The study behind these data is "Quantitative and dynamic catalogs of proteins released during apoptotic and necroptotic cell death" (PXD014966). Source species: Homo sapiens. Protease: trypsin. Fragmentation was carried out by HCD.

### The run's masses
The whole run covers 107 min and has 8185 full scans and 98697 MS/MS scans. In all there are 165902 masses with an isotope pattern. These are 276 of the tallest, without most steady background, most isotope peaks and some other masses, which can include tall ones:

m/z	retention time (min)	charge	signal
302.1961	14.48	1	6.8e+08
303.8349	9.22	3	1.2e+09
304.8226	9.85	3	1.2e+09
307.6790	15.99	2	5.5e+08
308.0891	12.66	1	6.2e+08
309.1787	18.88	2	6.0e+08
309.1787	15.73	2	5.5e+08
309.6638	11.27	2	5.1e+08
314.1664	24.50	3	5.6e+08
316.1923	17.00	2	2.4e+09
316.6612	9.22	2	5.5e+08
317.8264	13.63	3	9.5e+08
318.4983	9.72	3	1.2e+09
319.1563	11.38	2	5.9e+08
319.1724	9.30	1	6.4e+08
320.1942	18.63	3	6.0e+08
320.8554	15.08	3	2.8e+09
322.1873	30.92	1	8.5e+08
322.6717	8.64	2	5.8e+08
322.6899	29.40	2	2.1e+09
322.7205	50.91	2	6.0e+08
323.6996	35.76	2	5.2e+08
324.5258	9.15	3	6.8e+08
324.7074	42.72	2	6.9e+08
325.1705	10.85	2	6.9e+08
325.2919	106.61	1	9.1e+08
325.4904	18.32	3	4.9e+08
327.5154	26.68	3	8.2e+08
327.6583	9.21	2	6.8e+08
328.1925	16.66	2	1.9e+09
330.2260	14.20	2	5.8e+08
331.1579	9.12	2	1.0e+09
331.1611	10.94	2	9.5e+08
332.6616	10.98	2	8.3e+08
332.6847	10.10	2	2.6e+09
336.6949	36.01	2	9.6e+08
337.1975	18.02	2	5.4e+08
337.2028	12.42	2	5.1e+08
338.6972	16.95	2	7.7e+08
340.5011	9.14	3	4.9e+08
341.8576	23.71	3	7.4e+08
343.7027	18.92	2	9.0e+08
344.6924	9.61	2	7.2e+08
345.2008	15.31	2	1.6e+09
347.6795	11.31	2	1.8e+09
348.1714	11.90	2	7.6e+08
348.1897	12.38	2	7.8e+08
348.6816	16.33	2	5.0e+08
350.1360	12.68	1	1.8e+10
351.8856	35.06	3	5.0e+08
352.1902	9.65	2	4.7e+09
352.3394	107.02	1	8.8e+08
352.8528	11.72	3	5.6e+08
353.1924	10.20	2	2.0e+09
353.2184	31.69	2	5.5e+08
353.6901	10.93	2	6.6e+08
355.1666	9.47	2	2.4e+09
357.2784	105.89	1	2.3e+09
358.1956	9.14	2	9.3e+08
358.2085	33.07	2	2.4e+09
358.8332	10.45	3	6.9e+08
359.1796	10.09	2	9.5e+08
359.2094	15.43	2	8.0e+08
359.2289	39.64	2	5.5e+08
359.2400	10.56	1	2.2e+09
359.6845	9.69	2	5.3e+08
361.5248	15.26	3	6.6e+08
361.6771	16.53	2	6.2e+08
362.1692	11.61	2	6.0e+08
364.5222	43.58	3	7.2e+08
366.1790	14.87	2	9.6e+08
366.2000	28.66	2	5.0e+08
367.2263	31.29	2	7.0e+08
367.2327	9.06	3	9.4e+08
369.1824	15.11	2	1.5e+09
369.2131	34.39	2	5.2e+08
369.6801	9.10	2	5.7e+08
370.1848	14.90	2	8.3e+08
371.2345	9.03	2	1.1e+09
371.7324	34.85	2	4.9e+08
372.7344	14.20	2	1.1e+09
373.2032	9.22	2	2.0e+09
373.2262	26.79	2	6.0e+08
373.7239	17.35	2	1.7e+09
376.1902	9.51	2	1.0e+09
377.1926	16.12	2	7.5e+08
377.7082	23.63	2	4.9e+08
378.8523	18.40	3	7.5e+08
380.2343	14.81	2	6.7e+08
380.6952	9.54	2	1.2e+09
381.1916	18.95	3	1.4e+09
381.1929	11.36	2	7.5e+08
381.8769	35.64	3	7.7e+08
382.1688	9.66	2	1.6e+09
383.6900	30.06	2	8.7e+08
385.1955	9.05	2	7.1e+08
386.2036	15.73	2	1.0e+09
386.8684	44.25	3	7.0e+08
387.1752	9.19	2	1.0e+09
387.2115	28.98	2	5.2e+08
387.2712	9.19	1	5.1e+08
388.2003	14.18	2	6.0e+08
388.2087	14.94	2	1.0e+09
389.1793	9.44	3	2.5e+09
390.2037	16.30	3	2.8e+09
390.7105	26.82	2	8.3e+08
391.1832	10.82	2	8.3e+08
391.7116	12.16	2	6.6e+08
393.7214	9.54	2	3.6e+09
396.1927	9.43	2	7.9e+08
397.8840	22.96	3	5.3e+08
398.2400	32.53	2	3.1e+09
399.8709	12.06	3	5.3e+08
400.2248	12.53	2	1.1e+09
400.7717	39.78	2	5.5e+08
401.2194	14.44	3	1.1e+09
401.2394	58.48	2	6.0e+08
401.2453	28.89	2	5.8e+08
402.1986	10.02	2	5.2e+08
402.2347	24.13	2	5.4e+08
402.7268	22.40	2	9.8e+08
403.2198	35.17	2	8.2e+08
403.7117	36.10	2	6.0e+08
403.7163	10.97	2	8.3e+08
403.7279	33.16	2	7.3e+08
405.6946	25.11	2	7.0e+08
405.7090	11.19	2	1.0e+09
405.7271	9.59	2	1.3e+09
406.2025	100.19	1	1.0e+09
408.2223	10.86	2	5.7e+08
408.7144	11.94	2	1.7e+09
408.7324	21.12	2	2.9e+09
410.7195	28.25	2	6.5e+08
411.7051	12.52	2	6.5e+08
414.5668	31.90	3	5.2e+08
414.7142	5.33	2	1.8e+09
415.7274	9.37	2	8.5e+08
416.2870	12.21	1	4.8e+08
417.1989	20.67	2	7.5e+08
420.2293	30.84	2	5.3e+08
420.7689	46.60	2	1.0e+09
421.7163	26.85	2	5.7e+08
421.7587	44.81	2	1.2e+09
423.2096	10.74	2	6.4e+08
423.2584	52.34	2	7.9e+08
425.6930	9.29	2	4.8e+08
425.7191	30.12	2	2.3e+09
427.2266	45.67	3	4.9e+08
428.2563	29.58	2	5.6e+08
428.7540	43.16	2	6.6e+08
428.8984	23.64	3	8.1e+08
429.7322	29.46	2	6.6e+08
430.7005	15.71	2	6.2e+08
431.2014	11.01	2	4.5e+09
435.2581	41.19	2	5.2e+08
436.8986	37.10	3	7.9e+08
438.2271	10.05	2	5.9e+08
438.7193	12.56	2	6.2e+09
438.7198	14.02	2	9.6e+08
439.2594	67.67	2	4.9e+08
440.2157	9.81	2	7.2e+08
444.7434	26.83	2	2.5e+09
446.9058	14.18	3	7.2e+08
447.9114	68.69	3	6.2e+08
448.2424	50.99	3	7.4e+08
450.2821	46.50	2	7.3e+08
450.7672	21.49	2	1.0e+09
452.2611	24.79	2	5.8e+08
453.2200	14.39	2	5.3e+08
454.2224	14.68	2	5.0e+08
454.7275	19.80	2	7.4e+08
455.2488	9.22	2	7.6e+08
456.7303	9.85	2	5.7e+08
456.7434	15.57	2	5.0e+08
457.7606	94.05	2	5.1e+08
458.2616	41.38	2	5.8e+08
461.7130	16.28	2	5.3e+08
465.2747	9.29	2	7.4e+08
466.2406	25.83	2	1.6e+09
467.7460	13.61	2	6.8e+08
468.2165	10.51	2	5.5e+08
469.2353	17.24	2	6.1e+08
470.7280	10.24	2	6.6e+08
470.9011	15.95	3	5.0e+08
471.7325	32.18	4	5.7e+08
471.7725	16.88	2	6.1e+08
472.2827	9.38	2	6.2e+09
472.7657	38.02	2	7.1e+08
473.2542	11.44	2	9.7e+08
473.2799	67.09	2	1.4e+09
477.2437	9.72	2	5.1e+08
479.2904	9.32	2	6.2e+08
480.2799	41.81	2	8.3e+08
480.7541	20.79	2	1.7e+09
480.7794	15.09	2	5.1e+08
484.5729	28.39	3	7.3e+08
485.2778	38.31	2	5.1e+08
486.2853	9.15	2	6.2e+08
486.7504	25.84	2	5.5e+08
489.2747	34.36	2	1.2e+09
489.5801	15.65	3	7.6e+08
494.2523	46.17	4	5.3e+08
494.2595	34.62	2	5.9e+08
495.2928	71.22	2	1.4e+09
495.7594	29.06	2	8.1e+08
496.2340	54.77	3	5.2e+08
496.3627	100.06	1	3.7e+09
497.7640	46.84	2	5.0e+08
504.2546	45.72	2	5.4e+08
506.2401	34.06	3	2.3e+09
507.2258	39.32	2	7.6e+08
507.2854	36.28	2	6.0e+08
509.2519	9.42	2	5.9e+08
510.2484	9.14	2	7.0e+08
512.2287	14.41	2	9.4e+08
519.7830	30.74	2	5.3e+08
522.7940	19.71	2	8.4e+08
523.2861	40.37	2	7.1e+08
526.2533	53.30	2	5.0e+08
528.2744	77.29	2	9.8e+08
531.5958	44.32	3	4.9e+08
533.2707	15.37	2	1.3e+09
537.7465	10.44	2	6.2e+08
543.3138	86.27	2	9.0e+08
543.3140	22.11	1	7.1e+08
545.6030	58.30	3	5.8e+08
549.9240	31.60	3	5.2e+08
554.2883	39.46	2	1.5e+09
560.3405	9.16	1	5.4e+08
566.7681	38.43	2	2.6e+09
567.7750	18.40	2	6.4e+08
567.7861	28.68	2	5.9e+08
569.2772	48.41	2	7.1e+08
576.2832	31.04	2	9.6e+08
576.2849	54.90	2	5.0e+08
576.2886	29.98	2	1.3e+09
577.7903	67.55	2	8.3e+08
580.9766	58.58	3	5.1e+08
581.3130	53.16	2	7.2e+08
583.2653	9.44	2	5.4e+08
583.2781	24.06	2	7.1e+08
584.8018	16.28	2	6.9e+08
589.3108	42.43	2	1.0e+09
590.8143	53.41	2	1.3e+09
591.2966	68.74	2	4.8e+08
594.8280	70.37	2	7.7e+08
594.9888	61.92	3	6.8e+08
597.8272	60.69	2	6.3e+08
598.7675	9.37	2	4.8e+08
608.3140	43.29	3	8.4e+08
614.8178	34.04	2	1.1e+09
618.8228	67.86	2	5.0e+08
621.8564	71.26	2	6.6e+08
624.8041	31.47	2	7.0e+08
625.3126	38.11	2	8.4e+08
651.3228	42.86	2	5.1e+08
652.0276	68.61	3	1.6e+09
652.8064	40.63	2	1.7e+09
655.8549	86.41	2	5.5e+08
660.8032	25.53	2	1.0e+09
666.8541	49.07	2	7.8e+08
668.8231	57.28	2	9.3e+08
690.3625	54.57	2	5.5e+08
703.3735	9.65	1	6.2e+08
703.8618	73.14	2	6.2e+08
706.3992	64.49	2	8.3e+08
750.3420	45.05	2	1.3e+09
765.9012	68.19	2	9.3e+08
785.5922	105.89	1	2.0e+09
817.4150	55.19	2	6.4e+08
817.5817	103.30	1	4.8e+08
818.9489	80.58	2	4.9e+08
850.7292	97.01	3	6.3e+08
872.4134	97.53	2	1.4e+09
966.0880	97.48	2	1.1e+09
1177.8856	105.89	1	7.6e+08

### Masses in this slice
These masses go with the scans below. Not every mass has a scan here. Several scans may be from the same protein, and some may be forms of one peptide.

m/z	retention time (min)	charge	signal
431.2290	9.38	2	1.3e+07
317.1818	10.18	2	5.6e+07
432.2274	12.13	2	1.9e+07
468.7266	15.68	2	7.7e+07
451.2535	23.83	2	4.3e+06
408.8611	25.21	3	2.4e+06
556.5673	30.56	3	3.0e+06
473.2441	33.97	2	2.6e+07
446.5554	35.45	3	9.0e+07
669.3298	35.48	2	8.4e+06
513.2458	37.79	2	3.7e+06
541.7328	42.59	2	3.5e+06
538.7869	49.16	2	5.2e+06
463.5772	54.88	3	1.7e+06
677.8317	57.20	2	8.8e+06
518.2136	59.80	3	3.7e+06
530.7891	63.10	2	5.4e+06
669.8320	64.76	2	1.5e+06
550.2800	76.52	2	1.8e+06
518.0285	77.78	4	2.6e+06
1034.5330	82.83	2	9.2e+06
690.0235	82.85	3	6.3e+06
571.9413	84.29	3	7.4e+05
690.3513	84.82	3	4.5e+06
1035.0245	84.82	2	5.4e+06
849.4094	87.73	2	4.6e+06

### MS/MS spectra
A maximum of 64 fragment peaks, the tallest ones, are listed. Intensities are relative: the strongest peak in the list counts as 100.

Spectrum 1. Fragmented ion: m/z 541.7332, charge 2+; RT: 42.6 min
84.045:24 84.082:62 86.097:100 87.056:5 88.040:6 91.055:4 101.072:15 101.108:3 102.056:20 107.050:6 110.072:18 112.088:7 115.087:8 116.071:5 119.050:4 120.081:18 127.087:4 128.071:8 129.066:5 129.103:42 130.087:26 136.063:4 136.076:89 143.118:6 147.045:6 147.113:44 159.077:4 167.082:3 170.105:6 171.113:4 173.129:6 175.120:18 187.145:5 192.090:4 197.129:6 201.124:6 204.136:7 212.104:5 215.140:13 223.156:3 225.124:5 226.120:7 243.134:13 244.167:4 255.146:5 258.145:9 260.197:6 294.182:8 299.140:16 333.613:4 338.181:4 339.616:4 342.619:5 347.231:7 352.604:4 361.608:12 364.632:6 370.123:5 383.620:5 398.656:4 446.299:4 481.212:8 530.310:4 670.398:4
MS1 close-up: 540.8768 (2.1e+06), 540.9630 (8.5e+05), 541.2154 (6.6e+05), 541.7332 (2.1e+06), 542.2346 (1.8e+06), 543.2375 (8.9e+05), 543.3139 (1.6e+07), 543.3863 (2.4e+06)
Annotated peaks: nothing assigned
Interpretation: not identified

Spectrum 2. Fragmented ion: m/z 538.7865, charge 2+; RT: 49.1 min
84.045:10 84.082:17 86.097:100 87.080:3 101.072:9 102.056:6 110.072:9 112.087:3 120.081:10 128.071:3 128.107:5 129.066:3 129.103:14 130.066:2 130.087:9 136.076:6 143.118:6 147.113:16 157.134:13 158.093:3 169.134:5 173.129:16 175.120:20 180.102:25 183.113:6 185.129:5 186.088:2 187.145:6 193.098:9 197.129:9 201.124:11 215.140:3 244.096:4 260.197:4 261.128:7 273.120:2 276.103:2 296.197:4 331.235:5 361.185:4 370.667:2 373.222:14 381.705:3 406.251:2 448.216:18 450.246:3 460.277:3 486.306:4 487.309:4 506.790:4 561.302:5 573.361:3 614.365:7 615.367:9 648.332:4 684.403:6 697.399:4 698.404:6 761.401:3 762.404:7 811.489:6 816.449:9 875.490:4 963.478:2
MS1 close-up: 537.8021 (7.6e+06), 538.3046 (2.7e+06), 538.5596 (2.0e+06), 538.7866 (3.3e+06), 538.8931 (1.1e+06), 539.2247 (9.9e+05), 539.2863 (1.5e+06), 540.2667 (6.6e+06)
Annotated peaks: 84.045 [imm(E-H2O)]; 84.082 [imm(K-NH3)]; 86.097 [imm(L/I)]; 101.072 [imm(Q)]; 102.056 [imm(E)]; 129.103 [y1-H2O]; 130.087 [y1-NH3]; 147.113 [y1]; 197.129 [b2-CH4SO]; 260.197 [y2]; 261.128 [b2]; 331.235 [y3]; 460.277 [y4]; 506.790 [parent-CH4SO^2]; 573.361 [y5]; 816.449 [y7]; 963.478 [y8]
Interpretation: LM[+15.9949]DQLEALK, very high
Source protein: Vacuolar protein sorting-associated protein VTA1 homolog (VTA1, Q9NP79)

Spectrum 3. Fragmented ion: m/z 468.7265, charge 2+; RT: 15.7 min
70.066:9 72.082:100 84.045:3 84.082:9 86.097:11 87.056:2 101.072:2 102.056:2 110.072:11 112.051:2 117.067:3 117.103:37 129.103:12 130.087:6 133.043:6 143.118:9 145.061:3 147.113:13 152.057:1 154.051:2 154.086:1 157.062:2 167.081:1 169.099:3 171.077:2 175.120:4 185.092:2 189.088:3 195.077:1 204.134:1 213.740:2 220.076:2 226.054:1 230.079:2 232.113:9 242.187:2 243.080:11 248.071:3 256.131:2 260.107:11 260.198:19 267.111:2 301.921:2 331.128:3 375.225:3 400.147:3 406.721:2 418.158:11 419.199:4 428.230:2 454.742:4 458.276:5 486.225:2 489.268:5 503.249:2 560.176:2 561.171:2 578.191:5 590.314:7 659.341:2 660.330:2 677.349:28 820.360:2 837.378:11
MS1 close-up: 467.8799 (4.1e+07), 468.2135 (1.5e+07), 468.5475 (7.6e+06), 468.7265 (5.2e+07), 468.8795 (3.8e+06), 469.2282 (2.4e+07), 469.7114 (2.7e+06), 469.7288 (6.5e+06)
Annotated peaks: 72.082 [imm(V)]; 84.082 [imm(K-NH3)]; 86.097 [imm(L/I)]; 87.056 [imm(N)]; 129.103 [y1-H2O]; 130.087 [y1-NH3]; 133.043 [imm(C(cam))]; 147.113 [y1]; 171.077 [ST-H2O internal]; 189.088 [ST internal]; 220.076 [C[+57.0215]S-CO internal]; 230.079 [ND internal]; 232.113 [a2]; 242.187 [y2-H2O]; 248.071 [C[+57.0215]S internal]; 260.107 [b2]; 260.198 [y2]; 331.128 [TND internal]; 375.225 [y3]; 418.158 [STND internal]; 489.268 [y4]; 590.314 [y5]; 659.341 [y6-H2O]; 677.349 [y6]; 820.360 [y7-NH3]; 837.378 [y7]
Interpretation: VC[+57.0215]STNDLK, very high
Source protein: Poly [ADP-ribose] polymerase 1 (PARP1, P09874)

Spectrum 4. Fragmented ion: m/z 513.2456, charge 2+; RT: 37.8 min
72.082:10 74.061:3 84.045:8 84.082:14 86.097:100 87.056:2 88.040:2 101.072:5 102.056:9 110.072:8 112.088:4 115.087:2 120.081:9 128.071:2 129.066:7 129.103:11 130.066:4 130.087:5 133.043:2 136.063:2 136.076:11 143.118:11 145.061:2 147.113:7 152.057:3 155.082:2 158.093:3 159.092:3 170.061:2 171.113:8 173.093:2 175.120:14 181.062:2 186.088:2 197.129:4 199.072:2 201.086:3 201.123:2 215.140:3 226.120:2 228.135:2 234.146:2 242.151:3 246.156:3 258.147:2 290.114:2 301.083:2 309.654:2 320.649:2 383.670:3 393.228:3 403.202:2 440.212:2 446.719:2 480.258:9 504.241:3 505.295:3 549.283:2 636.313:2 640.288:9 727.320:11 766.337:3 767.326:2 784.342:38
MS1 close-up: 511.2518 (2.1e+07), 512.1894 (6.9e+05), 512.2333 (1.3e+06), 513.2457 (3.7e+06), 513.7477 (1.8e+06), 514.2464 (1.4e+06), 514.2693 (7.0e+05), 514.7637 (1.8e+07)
Annotated peaks: 86.097 [imm(L/I)]; 101.072 [a2]; 112.088 [imm(R-NH3)]; 120.081 [imm(F)]; 129.066 [b2]; 133.043 [imm(C(cam))]; 143.118 [GL-CO internal]; 145.061 [GS internal]; 158.093 [y1-NH3]; 171.113 [GL internal]; 175.120 [y1]; 228.135 [GLG internal]; 242.151 [b3]; 246.156 [y2]; 258.147 [LGS internal]; 320.649 [y5^2]; 383.670 [y7-H2O^2]; 393.228 [y3]; 440.212 [y8-H2O^2]; 480.258 [y4]; 504.241 [parent-H2O^2]; 640.288 [y5]; 727.320 [y6]; 766.337 [y7-H2O]; 784.342 [y7]
Interpretation: AGLGSC[+57.0215]SFAR, very high
Source protein: Ran-binding protein 10 (RANBP10, Q6VN20)

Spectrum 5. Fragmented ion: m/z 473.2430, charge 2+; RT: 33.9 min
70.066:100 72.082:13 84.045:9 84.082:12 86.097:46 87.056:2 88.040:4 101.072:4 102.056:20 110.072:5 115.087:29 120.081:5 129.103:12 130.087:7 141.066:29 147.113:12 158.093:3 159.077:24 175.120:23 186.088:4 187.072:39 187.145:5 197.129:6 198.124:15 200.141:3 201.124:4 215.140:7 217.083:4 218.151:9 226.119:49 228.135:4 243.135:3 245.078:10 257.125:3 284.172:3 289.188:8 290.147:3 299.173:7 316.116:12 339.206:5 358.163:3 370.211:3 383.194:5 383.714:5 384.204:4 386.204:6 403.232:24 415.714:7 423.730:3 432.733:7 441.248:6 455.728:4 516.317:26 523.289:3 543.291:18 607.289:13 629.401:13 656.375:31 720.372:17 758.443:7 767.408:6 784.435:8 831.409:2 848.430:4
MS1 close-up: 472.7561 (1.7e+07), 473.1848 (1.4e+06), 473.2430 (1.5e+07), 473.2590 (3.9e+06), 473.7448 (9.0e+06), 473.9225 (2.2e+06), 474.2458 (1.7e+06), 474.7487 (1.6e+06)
Annotated peaks: 70.066 [imm(P)]; 84.045 [imm(Q-NH3)]; 86.097 [imm(L/I)]; 88.040 [imm(D)]; 101.072 [imm(Q)]; 158.093 [y1-NH3]; 175.120 [y1]; 198.124 [a2]; 226.119 [b2]; 290.147 [y2]; 299.173 [QLG internal]; 339.206 [b3]; 386.204 [y3-NH3]; 403.232 [y3]; 415.714 [y7-H2O^2]; 441.248 [parent-CH4SO^2]; 543.291 [y5-CH4SO]; 607.289 [y5]; 656.375 [y6-CH4SO]; 720.372 [y6]; 784.435 [y7-CH4SO]; 831.409 [y7-NH3]; 848.430 [y7]
Interpretation: PQLGM[+15.9949]IDR, very high
Source protein: Poly [ADP-ribose] polymerase 1 (PARP1, P09874)

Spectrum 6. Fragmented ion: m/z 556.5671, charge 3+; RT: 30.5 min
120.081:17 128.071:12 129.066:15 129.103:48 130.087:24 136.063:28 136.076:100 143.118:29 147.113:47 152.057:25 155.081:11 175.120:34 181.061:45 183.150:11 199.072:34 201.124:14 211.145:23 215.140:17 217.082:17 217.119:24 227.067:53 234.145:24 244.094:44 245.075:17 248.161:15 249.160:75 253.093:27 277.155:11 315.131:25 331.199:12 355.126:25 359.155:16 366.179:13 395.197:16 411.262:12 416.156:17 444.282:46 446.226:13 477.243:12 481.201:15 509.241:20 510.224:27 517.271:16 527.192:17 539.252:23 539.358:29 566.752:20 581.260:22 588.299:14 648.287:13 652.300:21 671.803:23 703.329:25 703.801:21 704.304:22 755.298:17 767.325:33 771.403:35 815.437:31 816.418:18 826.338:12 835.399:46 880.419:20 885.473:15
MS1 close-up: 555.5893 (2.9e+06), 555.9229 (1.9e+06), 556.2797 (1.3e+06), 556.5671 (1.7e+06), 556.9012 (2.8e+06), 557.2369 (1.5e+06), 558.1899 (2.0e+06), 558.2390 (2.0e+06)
Annotated peaks: 129.103 [y1-H2O]; 130.087 [y1-NH3]; 136.076 [imm(Y)]; 147.113 [y1]; 217.082 [a2]; 227.067 [b2-H2O]; 245.075 [b2]; 248.161 [y2]; 331.199 [y3-CH4SO]; 355.126 [b3-H2O]; 366.179 [DHL internal]; 395.197 [y3]; 416.156 [YDH internal]; 446.226 [y4-CH4SO]; 477.243 [y9-CH4SO^2]; 509.241 [y9^2]; 510.224 [y4]; 566.752 [y10^2]; 581.260 [y5]; 588.299 [y6-CH4SO]; 648.287 [y11^2]; 652.300 [y6]; 703.329 [y7-CH4SO]; 703.801 [y12-NH3^2]; 704.304 [y12-NH3^2 13C]; 767.325 [y7]; 816.418 [y8-CH4SO]; 880.419 [y8]
Interpretation: EDQYDHLDAADM[+15.9949]TK, very high
Source protein: Heat shock 70 kDa protein 4 (HSPA4, P34932)

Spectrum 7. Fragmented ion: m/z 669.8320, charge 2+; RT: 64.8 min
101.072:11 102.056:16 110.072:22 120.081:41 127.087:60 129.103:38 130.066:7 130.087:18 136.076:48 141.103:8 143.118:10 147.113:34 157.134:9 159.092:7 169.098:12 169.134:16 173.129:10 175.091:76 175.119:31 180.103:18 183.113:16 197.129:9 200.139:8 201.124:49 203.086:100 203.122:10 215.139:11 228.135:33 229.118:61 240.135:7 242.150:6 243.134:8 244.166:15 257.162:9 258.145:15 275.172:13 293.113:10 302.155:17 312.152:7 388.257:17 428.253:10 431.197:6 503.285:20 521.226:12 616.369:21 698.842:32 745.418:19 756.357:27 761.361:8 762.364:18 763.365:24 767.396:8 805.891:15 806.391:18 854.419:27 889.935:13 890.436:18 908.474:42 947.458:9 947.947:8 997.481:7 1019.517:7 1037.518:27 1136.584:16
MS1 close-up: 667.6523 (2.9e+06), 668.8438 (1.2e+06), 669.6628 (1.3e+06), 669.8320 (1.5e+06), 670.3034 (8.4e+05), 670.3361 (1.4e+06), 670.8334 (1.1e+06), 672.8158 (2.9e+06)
Annotated peaks: 101.072 [imm(Q)]; 102.056 [imm(E)]; 129.103 [y1-H2O]; 130.087 [y1-NH3]; 136.076 [imm(Y)]; 147.113 [y1]; 175.091 [a2]; 203.086 [b2]; 257.162 [y2-H2O]; 258.145 [y2-NH3]; 275.172 [y2]; 302.155 [b3]; 388.257 [y3]; 431.197 [b4]; 503.285 [y4]; 521.226 [VEYE internal]; 616.369 [y5]; 745.418 [y6]; 908.474 [y7]; 1019.517 [y8-H2O]; 1037.518 [y8]; 1136.584 [y9]
Interpretation: AMVEYEIDLQK, very high
Source protein: Poly [ADP-ribose] polymerase 1 (PARP1, P09874)

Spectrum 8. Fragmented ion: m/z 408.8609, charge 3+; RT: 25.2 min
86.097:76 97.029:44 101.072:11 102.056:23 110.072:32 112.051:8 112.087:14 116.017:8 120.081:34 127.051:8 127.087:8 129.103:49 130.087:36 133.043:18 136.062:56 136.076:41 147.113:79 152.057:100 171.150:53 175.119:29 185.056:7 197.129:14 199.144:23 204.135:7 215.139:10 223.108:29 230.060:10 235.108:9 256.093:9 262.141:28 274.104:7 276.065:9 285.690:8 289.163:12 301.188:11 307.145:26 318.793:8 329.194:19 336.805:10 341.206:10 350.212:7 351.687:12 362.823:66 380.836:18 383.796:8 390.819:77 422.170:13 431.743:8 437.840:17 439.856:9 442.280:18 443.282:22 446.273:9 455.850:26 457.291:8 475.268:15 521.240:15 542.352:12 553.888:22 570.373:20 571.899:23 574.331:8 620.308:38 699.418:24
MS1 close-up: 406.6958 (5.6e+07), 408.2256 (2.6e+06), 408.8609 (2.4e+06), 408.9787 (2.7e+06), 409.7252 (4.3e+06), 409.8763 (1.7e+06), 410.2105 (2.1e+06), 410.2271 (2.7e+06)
Annotated peaks: 86.097 [imm(L/I)]; 102.056 [imm(E)]; 112.087 [imm(R-NH3)]; 129.103 [y1-H2O]; 130.087 [y1-NH3]; 133.043 [a1]; 136.076 [imm(Y)]; 147.113 [y1]; 204.135 [y2]; 276.065 [b2]; 285.690 [y5^2]; 301.188 [y3]; 341.206 [y6-H2O^2]; 350.212 [y6^2]; 431.743 [y7^2]; 457.291 [y4]; 570.373 [y5]; 699.418 [y6]
Interpretation: C[+57.0215]DSYEIRPGK, very high
Source protein: Heterogeneous nuclear ribonucleoprotein R (HNRNPR, O43390)

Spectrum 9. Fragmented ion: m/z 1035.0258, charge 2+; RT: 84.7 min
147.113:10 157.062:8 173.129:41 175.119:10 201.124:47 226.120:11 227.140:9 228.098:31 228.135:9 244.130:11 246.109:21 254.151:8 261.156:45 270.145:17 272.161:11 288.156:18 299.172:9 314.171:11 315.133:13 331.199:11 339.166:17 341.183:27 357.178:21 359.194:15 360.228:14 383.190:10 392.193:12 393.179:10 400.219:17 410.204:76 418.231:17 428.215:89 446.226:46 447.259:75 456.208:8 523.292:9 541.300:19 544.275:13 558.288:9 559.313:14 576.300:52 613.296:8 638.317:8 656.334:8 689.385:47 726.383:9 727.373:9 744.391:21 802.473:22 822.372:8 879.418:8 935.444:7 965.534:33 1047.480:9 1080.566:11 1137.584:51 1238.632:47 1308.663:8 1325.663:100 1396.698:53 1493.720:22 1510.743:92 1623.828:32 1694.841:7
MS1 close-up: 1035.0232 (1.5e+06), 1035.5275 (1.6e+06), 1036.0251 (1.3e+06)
Annotated peaks: 147.113 [y1]; 173.129 [a2]; 201.124 [b2]; 228.098 [SSA-H2O internal]; 228.135 [IN internal]; 244.130 [y2-NH3]; 246.109 [SSA internal]; 254.151 [SAI-H2O internal]; 261.156 [y2]; 270.145 [b3-H2O]; 272.161 [SAI internal]; 288.156 [b3]; 299.172 [AIN internal]; 357.178 [b4-H2O]; 359.194 [LSSA internal]; 360.228 [y3]; 418.231 [a5]; 428.215 [b5-H2O]; 446.226 [b5]; 447.259 [y4]; 541.300 [b6-H2O]; 558.288 [y5-H2O]; 559.313 [b6]; 576.300 [y5]; 689.385 [y6]; 726.383 [b8-H2O]; 744.391 [b8]; 802.473 [y7]; 965.534 [y8]; 1080.566 [y9]; 1137.584 [y10]; 1238.632 [y11]; 1325.663 [y12]; 1396.698 [y13]; 1510.743 [y14]; 1623.828 [y15]
Interpretation: SLSSAINASTGN[+0.9840]YLLESVNK, very high
Source protein: Plasminogen activator inhibitor 2 (SERPINB2, P05120)

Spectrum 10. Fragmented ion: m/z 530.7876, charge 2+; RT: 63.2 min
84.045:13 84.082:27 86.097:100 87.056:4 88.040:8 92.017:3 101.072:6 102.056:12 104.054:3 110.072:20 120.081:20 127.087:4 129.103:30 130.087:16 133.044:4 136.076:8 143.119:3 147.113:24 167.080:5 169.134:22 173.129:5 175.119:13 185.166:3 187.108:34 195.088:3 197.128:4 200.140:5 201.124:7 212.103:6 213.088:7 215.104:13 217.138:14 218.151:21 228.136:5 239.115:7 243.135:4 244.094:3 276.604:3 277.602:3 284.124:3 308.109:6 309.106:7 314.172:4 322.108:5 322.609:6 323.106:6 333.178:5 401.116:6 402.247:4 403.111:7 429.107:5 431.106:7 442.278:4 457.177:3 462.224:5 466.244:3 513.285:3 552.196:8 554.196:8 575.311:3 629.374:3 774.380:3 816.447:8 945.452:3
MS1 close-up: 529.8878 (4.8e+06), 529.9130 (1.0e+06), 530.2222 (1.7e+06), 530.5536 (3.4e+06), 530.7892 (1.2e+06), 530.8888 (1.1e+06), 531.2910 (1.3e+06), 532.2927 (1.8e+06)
Annotated peaks: 84.045 [imm(E-H2O)]; 84.082 [imm(K-NH3)]; 86.097 [imm(L/I)]; 88.040 [imm(D)]; 101.072 [imm(Q)]; 102.056 [imm(E)]; 104.054 [imm(M)]; 129.103 [y1-H2O]; 130.087 [y1-NH3]; 147.113 [y1]; 217.138 [a2]; 314.172 [LEA internal]; 816.447 [y7]
Interpretation: LMDQLEALK, high; LMDQLELAK, very low
Two adjacent residues could be the other way round.
Source protein: Vacuolar protein sorting-associated protein VTA1 homolog (VTA1, Q9NP79)

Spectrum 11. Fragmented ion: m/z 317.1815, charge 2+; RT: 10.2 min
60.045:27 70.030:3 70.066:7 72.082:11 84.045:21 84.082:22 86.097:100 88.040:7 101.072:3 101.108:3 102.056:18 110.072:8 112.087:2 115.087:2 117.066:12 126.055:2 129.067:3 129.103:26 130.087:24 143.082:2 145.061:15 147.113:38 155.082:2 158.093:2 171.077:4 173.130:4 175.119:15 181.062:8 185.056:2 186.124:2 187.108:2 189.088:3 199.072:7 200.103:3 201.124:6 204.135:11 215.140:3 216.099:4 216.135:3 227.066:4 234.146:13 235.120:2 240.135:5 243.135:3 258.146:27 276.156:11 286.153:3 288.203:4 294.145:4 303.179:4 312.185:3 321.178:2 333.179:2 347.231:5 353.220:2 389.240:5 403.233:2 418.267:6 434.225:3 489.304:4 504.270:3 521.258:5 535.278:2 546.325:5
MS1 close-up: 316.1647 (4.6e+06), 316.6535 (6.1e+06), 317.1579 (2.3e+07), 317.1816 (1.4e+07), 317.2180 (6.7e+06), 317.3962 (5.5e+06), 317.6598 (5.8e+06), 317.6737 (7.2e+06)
Annotated peaks: 60.045 [a1]; 84.082 [imm(K-NH3)]; 86.097 [imm(L/I)]; 101.072 [GA-CO internal]; 101.108 [imm(K)]; 115.087 [AA-CO internal]; 117.066 [a2]; 129.067 [GA internal]; 129.103 [y1-H2O]; 130.087 [y1-NH3]; 143.082 [AA internal]; 145.061 [b2]; 147.113 [y1]; 200.103 [GAA internal]; 201.124 [y4-NH3^2]; 216.099 [b3]; 216.135 [y2-H2O]; 234.146 [y2]; 347.231 [y3]; 418.267 [y4]; 489.304 [y5]; 546.325 [y6]
Interpretation: SGAALSK, very high
Source protein: Poly [ADP-ribose] polymerase 1 (PARP1, P09874)

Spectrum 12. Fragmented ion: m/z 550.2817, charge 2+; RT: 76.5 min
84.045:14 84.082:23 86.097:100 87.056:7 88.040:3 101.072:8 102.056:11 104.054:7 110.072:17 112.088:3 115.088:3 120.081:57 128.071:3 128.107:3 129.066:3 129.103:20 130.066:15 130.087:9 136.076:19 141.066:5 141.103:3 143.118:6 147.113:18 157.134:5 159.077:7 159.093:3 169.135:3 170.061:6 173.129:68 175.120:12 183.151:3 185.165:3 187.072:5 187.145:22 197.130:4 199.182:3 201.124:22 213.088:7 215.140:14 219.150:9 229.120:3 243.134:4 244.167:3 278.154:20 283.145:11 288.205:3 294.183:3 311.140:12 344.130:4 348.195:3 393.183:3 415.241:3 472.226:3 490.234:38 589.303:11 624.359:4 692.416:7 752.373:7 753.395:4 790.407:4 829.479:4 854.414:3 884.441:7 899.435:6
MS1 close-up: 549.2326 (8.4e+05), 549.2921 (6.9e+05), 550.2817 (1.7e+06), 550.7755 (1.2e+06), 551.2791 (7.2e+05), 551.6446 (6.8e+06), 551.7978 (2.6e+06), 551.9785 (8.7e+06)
Annotated peaks: 84.082 [imm(K-NH3)]; 86.097 [imm(L/I)]; 88.040 [imm(D)]; 104.054 [imm(M)]; 120.081 [imm(F)]; 129.103 [y1-H2O]; 130.087 [y1-NH3]; 136.076 [imm(Y)]; 147.113 [y1]; 169.135 [VP-CO internal]; 173.129 [a2]; 197.130 [VP internal]; 201.124 [b2]; 213.088 [PD internal]; 278.154 [y2]; 283.145 [FY-CO internal]; 311.140 [FY internal]; 344.130 [PDM internal]; 348.195 [b3]; 393.183 [y3]; 472.226 [y4-H2O]; 490.234 [y4]; 589.303 [y5]; 752.373 [y6]; 899.435 [y7]
Interpretation: SIFYVPDMK, high
Source protein: Heat shock protein 75 kDa, mitochondrial (TRAP1, Q12931)

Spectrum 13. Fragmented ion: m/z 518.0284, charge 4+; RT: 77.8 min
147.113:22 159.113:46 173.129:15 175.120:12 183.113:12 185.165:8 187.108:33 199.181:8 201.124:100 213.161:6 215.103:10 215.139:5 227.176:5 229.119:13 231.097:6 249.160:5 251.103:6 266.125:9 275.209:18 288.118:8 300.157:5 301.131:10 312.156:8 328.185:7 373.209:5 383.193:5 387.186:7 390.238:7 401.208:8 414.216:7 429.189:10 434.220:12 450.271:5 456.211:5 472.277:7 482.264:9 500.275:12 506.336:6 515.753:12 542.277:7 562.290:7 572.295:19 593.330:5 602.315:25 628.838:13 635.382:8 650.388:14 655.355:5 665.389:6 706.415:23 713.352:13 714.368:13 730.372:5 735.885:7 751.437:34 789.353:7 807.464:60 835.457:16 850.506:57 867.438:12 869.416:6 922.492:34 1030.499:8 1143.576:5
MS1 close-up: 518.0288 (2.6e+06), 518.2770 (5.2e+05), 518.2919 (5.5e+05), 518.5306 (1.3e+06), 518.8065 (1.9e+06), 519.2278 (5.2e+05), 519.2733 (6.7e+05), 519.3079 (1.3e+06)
Annotated peaks: 147.113 [y1]; 173.129 [a2]; 183.113 [b2-H2O]; 185.165 [LV-CO internal]; 187.108 [y3-NH3^2]; 199.181 [IL-CO internal]; 201.124 [b2]; 213.161 [LV internal]; 215.103 [VD internal]; 227.176 [IL internal]; 231.097 [TE internal]; 266.125 [HQ internal]; 275.209 [y2]; 288.118 [TEG internal]; 300.157 [EGL internal]; 301.131 [YH internal]; 312.156 [b3-H2O]; 328.185 [LVD internal]; 373.209 [y3-NH3]; 387.186 [b4]; 390.238 [y3]; 414.216 [LYH internal]; 429.189 [YHQ internal]; 434.220 [y7^2]; 456.211 [PDDK internal]; 472.277 [a5]; 482.264 [b5-H2O]; 500.275 [b5]; 515.753 [y8^2]; 542.277 [LYHQ internal]; 572.295 [y9^2]; 602.315 [y5]; 628.838 [y10^2]; 713.352 [y6-NH3]; 714.368 [b7]; 730.372 [y6]; 735.885 [y12^2]; 867.438 [y7]; 1030.499 [y8]; 1143.576 [y9]
Interpretation: VTEGLVDVILYHQPDDKK, very high
Source protein: Heterogeneous nuclear ribonucleoprotein R (HNRNPR, O43390)
Probably mixed in: ISELDAFLK (2+, m/z 518.29): 593.330 [y5]; 706.415 [y6]; 835.457 [y7]; 922.492 [y8]

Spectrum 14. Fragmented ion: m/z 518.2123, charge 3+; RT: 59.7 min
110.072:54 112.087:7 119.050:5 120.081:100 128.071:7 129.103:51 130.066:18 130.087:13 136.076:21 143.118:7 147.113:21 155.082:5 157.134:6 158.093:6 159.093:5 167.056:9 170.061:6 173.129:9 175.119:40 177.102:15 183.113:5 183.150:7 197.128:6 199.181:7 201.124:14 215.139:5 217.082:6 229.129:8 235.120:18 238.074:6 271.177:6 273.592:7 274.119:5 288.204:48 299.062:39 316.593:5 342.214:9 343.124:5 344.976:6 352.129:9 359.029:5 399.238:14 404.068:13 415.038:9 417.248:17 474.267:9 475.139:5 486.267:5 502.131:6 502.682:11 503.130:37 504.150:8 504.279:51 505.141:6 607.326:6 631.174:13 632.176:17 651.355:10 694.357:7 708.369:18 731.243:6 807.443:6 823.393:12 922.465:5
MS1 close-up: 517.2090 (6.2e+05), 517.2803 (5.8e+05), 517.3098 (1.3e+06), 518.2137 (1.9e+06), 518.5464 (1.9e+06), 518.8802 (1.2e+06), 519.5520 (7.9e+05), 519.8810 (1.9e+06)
Annotated peaks: 110.072 [imm(H)]; 112.087 [imm(R-NH3)]; 120.081 [imm(F)]; 158.093 [y1-NH3]; 175.119 [y1]; 217.082 [SE internal]; 235.120 [b2]; 271.177 [y2-NH3]; 288.204 [y2]; 399.238 [y3-H2O]; 417.248 [y3]; 486.267 [y4-H2O]; 502.131 [b4]; 504.279 [y4]; 631.174 [b5]; 651.355 [y5]; 708.369 [y6]; 823.393 [y7]; 922.465 [y8]
Interpretation: HPDVEVDGFSELR and an iron(III) ion in place of three protons (+52.911 Da), position not fixed by the fragments, high
Source protein: Poly [ADP-ribose] polymerase 1 (PARP1, P09874)

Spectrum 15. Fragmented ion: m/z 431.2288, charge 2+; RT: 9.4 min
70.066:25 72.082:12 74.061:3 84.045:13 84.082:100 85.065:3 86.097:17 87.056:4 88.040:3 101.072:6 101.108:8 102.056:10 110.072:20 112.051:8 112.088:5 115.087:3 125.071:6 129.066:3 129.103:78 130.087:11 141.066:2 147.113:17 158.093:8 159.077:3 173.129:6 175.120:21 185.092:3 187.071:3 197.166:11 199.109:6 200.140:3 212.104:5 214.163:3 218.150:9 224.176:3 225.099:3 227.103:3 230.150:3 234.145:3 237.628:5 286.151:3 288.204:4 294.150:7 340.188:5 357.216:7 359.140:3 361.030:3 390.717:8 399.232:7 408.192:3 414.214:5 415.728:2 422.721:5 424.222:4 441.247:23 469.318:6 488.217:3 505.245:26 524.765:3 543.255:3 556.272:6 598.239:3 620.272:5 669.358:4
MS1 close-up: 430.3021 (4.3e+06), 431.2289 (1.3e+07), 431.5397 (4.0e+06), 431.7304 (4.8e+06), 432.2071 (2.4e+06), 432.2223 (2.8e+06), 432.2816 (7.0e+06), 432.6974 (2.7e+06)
Annotated peaks: 70.066 [imm(P)]; 84.082 [imm(K-NH3)]; 86.097 [imm(L/I)]; 87.056 [imm(N)]; 88.040 [imm(D)]; 101.108 [a1]; 129.103 [y1-H2O]; 130.087 [y1-NH3]; 147.113 [y1]; 224.176 [b2-H2O]; 230.150 [y2-CH4SO]; 294.150 [y2]; 340.188 [b3-NH3]; 357.216 [b3]; 359.140 [PNM[+15.9949] internal]; 399.232 [parent-CH4SO^2]; 408.192 [y3]; 422.721 [parent-NH3^2]; 441.247 [y4-CH4SO]; 488.217 [y4-NH3]; 505.245 [y4]; 556.272 [y5-CH4SO]; 620.272 [y5]; 669.358 [y6-CH4SO]
Interpretation: KIDPNM[+15.9949]K, very high
Source protein: Cytoplasmic dynein 1 light intermediate chain 1 (DYNC1LI1, Q9Y6G9)

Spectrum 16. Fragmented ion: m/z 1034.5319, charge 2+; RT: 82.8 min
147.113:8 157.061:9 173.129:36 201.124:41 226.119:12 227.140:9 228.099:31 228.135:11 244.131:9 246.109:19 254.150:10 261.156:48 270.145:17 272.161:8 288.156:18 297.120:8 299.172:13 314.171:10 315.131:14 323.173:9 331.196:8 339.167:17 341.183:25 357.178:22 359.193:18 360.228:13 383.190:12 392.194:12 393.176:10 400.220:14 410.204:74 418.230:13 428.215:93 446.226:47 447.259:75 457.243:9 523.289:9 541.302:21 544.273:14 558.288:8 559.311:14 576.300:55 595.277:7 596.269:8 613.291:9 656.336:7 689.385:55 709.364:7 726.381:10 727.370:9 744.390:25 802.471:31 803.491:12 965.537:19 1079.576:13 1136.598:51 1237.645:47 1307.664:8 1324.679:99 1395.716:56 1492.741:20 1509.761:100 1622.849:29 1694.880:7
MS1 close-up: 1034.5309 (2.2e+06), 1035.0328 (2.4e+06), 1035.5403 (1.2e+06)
Against scan 9, this peptide measures about 0.99 Da lighter. Shared peaks include scan 9's y1, y2, y3, y4, y5, y6, y7 and y8. Moved by the same mass: scan 9's y9 to 1079.576, y10 to 1136.598, y11 to 1237.645, y12 to 1324.679, y13 to 1395.716.
Annotated peaks: 147.113 [y1]; 173.129 [a2]; 201.124 [b2]; 228.099 [SSA-H2O internal]; 228.135 [IN internal]; 244.131 [y2-NH3]; 246.109 [SSA internal]; 254.150 [SAI-H2O internal]; 261.156 [y2]; 270.145 [b3-H2O]; 272.161 [SAI internal]; 288.156 [b3]; 299.172 [AIN internal]; 357.178 [b4-H2O]; 359.193 [LSSA internal]; 360.228 [y3]; 418.230 [a5]; 428.215 [b5-H2O]; 446.226 [b5]; 447.259 [y4]; 541.302 [b6-H2O]; 558.288 [y5-H2O]; 559.311 [b6]; 576.300 [y5]; 689.385 [y6]; 726.381 [b8-H2O]; 727.370 [b8-NH3]; 744.390 [b8]; 802.471 [y7]; 965.537 [y8]; 1079.576 [y9]; 1136.598 [y10]; 1237.645 [y11]; 1324.679 [y12]; 1395.716 [y13]; 1509.761 [y14]; 1622.849 [y15]
Interpretation: SLSSAINASTGNYLLESVNK, very high
Source protein: Plasminogen activator inhibitor 2 (SERPINB2, P05120)

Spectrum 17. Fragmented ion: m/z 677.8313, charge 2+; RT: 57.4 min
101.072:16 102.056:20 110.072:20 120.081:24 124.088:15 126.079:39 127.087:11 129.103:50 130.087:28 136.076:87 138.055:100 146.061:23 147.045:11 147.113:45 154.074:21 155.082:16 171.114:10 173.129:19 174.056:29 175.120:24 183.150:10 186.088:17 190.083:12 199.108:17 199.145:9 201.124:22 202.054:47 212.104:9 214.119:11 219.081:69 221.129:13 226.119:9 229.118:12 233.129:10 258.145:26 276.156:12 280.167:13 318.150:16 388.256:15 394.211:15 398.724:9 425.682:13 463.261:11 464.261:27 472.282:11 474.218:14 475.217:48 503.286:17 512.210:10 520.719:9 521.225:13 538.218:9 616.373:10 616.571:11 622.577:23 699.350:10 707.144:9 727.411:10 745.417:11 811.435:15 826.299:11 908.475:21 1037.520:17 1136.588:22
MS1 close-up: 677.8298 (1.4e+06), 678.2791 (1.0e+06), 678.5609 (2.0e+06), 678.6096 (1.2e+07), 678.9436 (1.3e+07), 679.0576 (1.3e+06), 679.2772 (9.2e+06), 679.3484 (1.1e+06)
Against scan 7, this peptide measures about 16.00 Da heavier. Recurring here: that scan's y1, y3, y4, y5, y6, y7, y8 and y9. Shifted by that mass: that scan's b2 to 219.081, b3 to 318.150.
Annotated peaks: 101.072 [imm(Q)]; 102.056 [imm(E)]; 129.103 [y1-H2O]; 130.087 [y1-NH3]; 136.076 [imm(Y)]; 147.113 [y1]; 155.082 [b2-CH4SO]; 219.081 [b2]; 258.145 [y2-NH3]; 318.150 [b3]; 388.256 [y3]; 503.286 [y4]; 521.225 [VEYE internal]; 616.373 [y5]; 745.417 [y6]; 908.475 [y7]; 1037.520 [y8]; 1136.588 [y9]
Interpretation: AM[+15.9949]VEYEIDLQK, very high
Source protein: Poly [ADP-ribose] polymerase 1 (PARP1, P09874)

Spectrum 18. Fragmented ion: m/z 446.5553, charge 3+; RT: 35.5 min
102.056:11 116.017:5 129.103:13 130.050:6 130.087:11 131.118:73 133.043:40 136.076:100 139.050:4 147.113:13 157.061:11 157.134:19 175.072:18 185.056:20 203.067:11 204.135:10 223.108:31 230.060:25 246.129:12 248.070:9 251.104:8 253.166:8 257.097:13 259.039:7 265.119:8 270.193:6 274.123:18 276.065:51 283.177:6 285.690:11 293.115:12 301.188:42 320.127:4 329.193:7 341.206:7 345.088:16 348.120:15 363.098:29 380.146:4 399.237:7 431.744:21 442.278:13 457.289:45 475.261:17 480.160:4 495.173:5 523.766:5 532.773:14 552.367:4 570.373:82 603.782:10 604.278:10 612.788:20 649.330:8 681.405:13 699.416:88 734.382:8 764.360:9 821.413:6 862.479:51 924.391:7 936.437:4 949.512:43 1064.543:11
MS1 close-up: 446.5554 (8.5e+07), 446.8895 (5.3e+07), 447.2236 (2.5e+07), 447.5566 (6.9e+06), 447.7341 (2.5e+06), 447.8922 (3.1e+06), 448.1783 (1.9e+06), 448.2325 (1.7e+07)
Against scan 8, this peptide measures about 113.08 Da heavier. The peaks in common include scan 8's y1, y2, y3, y4, y5, y5^2, y6 and y7^2.
Annotated peaks: 102.056 [imm(E)]; 129.103 [y1-H2O]; 130.087 [y1-NH3]; 133.043 [imm(C(cam))]; 136.076 [imm(Y)]; 147.113 [y1]; 175.072 [DS-CO internal]; 185.056 [DS-H2O internal]; 203.067 [DS internal]; 204.135 [y2]; 223.108 [SY-CO internal]; 246.129 [a2]; 248.070 [C[+57.0215]D-CO internal]; 251.104 [SY internal]; 265.119 [YE-CO internal]; 270.193 [IR internal]; 274.123 [b2]; 276.065 [C[+57.0215]D internal]; 283.177 [y3-H2O]; 285.690 [y5^2]; 293.115 [YE internal]; 301.188 [y3]; 341.206 [y6-H2O^2]; 345.088 [C[+57.0215]DS-H2O internal]; 363.098 [C[+57.0215]DS internal]; 380.146 [SYE internal]; 399.237 [EIR internal]; 431.744 [y7^2]; 457.289 [y4]; 475.261 [y8^2]; 495.173 [DSYE internal]; 523.766 [y9-H2O^2]; 532.773 [y9^2]; 570.373 [y5]; 603.782 [y10-H2O^2]; 604.278 [y10-NH3^2]; 612.788 [y10^2]; 681.405 [y6-H2O]; 699.416 [y6]; 862.479 [y7]; 949.512 [y8]; 1064.543 [y9]
Interpretation: LC[+57.0215]DSYEIRPGK, very high
Source protein: Heterogeneous nuclear ribonucleoprotein R (HNRNPR, O43390)

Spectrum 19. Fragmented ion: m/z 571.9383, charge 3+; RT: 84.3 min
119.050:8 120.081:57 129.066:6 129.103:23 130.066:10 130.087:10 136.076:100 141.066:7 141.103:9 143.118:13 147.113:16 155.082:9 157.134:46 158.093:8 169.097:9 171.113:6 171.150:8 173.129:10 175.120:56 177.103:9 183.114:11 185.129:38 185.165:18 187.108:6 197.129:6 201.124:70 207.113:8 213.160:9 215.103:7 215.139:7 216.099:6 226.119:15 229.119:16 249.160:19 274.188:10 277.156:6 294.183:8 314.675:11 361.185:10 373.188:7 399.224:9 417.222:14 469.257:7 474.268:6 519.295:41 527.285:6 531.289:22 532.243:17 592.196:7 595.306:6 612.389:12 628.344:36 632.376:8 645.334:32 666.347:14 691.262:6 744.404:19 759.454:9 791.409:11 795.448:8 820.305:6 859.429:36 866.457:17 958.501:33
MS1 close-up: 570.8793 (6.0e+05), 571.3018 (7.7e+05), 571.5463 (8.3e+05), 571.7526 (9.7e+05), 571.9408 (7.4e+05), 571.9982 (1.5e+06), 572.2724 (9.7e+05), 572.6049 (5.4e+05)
Annotated peaks: 120.081 [imm(F)]; 129.103 [y1-H2O]; 130.087 [y1-NH3]; 136.076 [imm(Y)]; 147.113 [y1]; 155.082 [b2-CH4SO]; 277.156 [y2-NH3]; 294.183 [y2]; 373.188 [PQF internal]; 519.295 [y4]; 592.196 [b5]; 632.376 [y5]; 691.262 [b6]; 795.448 [y6]; 820.305 [b7]
Interpretation: M[+15.9949]AEDEVEVYIPQFK, very high
Source protein: Plasminogen activator inhibitor 2 (SERPINB2, P05120)

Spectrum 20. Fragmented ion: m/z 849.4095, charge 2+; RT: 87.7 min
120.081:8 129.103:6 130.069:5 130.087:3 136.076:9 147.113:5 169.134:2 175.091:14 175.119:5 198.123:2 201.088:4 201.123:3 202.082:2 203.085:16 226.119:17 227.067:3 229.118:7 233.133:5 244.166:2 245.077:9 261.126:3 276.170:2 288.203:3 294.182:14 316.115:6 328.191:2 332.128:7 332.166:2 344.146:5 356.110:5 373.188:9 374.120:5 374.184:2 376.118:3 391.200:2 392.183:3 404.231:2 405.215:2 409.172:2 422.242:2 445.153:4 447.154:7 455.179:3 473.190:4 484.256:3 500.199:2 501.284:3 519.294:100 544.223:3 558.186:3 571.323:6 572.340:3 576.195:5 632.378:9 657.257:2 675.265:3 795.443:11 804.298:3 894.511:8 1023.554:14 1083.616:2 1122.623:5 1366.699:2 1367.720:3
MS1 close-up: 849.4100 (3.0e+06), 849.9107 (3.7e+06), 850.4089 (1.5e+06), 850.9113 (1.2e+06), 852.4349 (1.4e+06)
Against scan 19, the neutral mass is about 15.99 Da lighter. The peaks in common include that scan's y1, y2, y4, y5 and y6. Shifted by that mass: that scan's b5 to 576.195, b6 to 675.265.
Annotated peaks: 120.081 [imm(F)]; 129.103 [y1-H2O]; 130.087 [y1-NH3]; 136.076 [imm(Y)]; 147.113 [y1]; 175.091 [a2]; 198.123 [PQ-CO internal]; 201.088 [AE internal]; 201.123 [EV-CO internal]; 203.085 [b2]; 226.119 [PQ internal]; 227.067 [ED-H2O internal]; 229.118 [EV internal]; 245.077 [ED internal]; 276.170 [y2-H2O]; 294.182 [y2]; 316.115 [AED internal]; 332.128 [b3]; 344.146 [DEV internal]; 356.110 [EDE-H2O internal]; 373.188 [PQF internal]; 374.120 [EDE internal]; 392.183 [EVY internal]; 404.231 [y3-H2O]; 405.215 [y3-NH3]; 422.242 [y3]; 447.154 [b4]; 473.190 [EDEV internal]; 501.284 [y4-H2O]; 519.294 [y4]; 558.186 [b5-H2O]; 576.195 [b5]; 632.378 [y5]; 657.257 [b6-H2O]; 675.265 [b6]; 795.443 [y6]; 894.511 [y7]; 1023.554 [y8]; 1122.623 [y9]; 1366.699 [y11]
Interpretation: MAEDEVEVYIPQFK, very high
Source protein: Plasminogen activator inhibitor 2 (SERPINB2, P05120)

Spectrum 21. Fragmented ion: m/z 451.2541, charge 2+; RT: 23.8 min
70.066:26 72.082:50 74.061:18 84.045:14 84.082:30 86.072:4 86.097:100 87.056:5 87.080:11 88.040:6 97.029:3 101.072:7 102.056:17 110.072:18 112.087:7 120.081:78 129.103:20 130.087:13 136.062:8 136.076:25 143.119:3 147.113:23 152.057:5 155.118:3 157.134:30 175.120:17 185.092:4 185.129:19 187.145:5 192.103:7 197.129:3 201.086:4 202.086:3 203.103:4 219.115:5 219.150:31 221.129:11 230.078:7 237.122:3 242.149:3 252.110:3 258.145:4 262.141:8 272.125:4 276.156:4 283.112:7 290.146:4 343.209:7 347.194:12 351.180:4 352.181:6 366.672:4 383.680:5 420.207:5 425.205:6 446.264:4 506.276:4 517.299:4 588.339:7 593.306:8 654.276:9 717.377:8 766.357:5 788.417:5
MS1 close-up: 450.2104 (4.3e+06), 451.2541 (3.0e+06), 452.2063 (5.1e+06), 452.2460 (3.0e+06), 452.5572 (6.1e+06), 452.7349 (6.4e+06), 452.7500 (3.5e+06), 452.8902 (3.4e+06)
Annotated peaks: 72.082 [imm(V)]; 84.045 [imm(E-H2O)]; 84.082 [imm(K-NH3)]; 86.097 [imm(L/I)]; 102.056 [imm(E)]; 129.103 [y1-H2O]; 130.087 [y1-NH3]; 147.113 [y1]; 157.134 [a2]; 185.129 [b2]; 242.149 [AAV internal]; 258.145 [y2-H2O]; 272.125 [AEA internal]; 276.156 [y2]; 347.194 [y3]; 446.264 [y4]; 517.299 [y5]; 588.339 [y6]; 717.377 [y7]; 788.417 [y8]
Interpretation: LAEAAVAEK, very high
Source protein: Integrator complex subunit 1 (INTS1, Q8N201)

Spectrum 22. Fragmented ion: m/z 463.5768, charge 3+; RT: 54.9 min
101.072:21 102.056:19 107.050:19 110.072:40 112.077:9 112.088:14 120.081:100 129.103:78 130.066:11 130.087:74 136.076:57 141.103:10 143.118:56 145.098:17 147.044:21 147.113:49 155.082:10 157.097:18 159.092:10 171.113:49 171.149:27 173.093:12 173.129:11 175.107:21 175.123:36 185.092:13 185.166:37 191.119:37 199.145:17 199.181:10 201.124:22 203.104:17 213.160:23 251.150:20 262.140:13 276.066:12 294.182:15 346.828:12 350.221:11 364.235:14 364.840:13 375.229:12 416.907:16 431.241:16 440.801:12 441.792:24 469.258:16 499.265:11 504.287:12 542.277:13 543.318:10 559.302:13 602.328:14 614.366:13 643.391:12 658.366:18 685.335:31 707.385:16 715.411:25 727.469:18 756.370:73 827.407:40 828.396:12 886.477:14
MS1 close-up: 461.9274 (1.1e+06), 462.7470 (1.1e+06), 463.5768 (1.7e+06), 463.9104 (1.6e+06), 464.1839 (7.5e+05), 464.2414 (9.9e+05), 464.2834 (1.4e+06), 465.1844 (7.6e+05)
Annotated peaks: 101.072 [imm(Q)]; 110.072 [imm(H)]; 120.081 [imm(F)]; 129.103 [y1-H2O]; 130.087 [y1-NH3]; 147.113 [y1]; 175.107 [a2]; 185.092 [b2-H2O]; 203.104 [b2]; 294.182 [y2]; 431.241 [y3]; 499.265 [y8-NH3^2]; 542.277 [y4-NH3]; 559.302 [y4]; 658.366 [y5]; 886.477 [y7]
Interpretation: TTTAQDLVQHFK, very high
Source protein: Serine/threonine-protein kinase SMG1 (SMG1, Q96Q15)

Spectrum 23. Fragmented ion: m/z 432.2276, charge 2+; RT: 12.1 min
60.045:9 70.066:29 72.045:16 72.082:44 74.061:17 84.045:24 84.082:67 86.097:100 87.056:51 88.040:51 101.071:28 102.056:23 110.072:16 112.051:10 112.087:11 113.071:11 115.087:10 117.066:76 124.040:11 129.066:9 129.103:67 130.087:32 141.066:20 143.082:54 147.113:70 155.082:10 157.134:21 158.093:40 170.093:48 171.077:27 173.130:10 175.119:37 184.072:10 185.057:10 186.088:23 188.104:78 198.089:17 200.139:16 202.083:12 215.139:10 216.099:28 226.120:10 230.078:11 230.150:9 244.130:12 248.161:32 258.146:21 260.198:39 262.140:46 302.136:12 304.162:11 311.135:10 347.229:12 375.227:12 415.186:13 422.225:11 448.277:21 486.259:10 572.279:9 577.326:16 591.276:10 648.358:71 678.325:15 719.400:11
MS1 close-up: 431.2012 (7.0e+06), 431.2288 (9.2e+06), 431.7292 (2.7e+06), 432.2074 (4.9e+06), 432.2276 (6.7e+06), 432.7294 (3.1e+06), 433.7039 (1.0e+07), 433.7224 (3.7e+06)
Annotated peaks: 60.045 [imm(S)]; 72.082 [imm(V)]; 74.061 [imm(T)]; 84.045 [imm(E-H2O)]; 84.082 [imm(K-NH3)]; 102.056 [imm(E)]; 117.066 [a1]; 129.103 [y1-H2O]; 130.087 [y1-NH3]; 147.113 [y1]; 188.104 [a2]; 198.089 [b2-H2O]; 216.099 [b2]; 230.150 [y2-H2O]; 248.161 [y2]; 302.136 [AET internal]; 347.229 [y3]; 448.277 [y4]; 577.326 [y5]; 648.358 [y6]; 719.400 [y7]
Interpretation: [+57.0215]-SAAETVTK, high
Source protein: 10 kDa heat shock protein, mitochondrial (HSPE1, P61604)

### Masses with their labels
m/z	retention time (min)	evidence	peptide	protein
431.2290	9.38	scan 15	KIDPNM[+15.9949]K	DYNC1LI1
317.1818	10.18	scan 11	SGAALSK	PARP1
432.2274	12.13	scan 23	[+57.0215]-SAAETVTK	HSPE1
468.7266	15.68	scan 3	VC[+57.0215]STNDLK	PARP1
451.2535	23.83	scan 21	LAEAAVAEK	INTS1
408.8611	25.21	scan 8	C[+57.0215]DSYEIRPGK	HNRNPR
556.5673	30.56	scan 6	EDQYDHLDAADM[+15.9949]TK	HSPA4
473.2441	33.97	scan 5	PQLGM[+15.9949]IDR	PARP1
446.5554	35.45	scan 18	LC[+57.0215]DSYEIRPGK	HNRNPR
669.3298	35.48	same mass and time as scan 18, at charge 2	LC[+57.0215]DSYEIRPGK	HNRNPR
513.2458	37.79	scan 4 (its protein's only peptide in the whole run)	AGLGSC[+57.0215]SFAR	RANBP10 (rests on one peptide)
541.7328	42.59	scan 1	unlabelled	-
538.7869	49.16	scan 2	LM[+15.9949]DQLEALK	VTA1
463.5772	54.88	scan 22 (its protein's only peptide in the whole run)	TTTAQDLVQHFK	SMG1 (rests on one peptide)
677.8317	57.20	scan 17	AM[+15.9949]VEYEIDLQK	PARP1
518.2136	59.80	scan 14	HPDVEVDGFSELR and an iron(III) ion in place of three protons (+52.911 Da), position not fixed by the fragments	PARP1
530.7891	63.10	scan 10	LMDQLEALK	VTA1
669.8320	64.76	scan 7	AMVEYEIDLQK	PARP1
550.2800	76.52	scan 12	SIFYVPDMK	TRAP1
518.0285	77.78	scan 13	VTEGLVDVILYHQPDDKK	HNRNPR
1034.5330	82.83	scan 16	SLSSAINASTGNYLLESVNK	SERPINB2
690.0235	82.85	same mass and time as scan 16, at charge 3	SLSSAINASTGNYLLESVNK	SERPINB2
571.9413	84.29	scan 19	M[+15.9949]AEDEVEVYIPQFK	SERPINB2
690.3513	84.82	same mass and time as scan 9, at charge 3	SLSSAINASTGN[+0.9840]YLLESVNK	SERPINB2
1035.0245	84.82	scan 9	SLSSAINASTGN[+0.9840]YLLESVNK	SERPINB2
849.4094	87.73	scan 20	MAEDEVEVYIPQFK	SERPINB2

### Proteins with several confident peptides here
- Scans 3, 5, 7, 11, 14 and 17: 5 peptides of Poly [ADP-ribose] polymerase 1 (PARP1, P09874). These scans cover residues 66-78, 149-156, 255-262, 499-505 and 685-695 of its 1014 residues.
- Scans 8, 13 and 18: 3 peptides of Heterogeneous nuclear ribonucleoprotein R (HNRNPR, O43390). These scans cover residues 225-235 and 269-286 of its 633 residues.
- Scans 9, 16, 19 and 20: 2 peptides of Plasminogen activator inhibitor 2 (SERPINB2, P05120). These scans cover residues 109-128 and 300-313 of its 415 residues.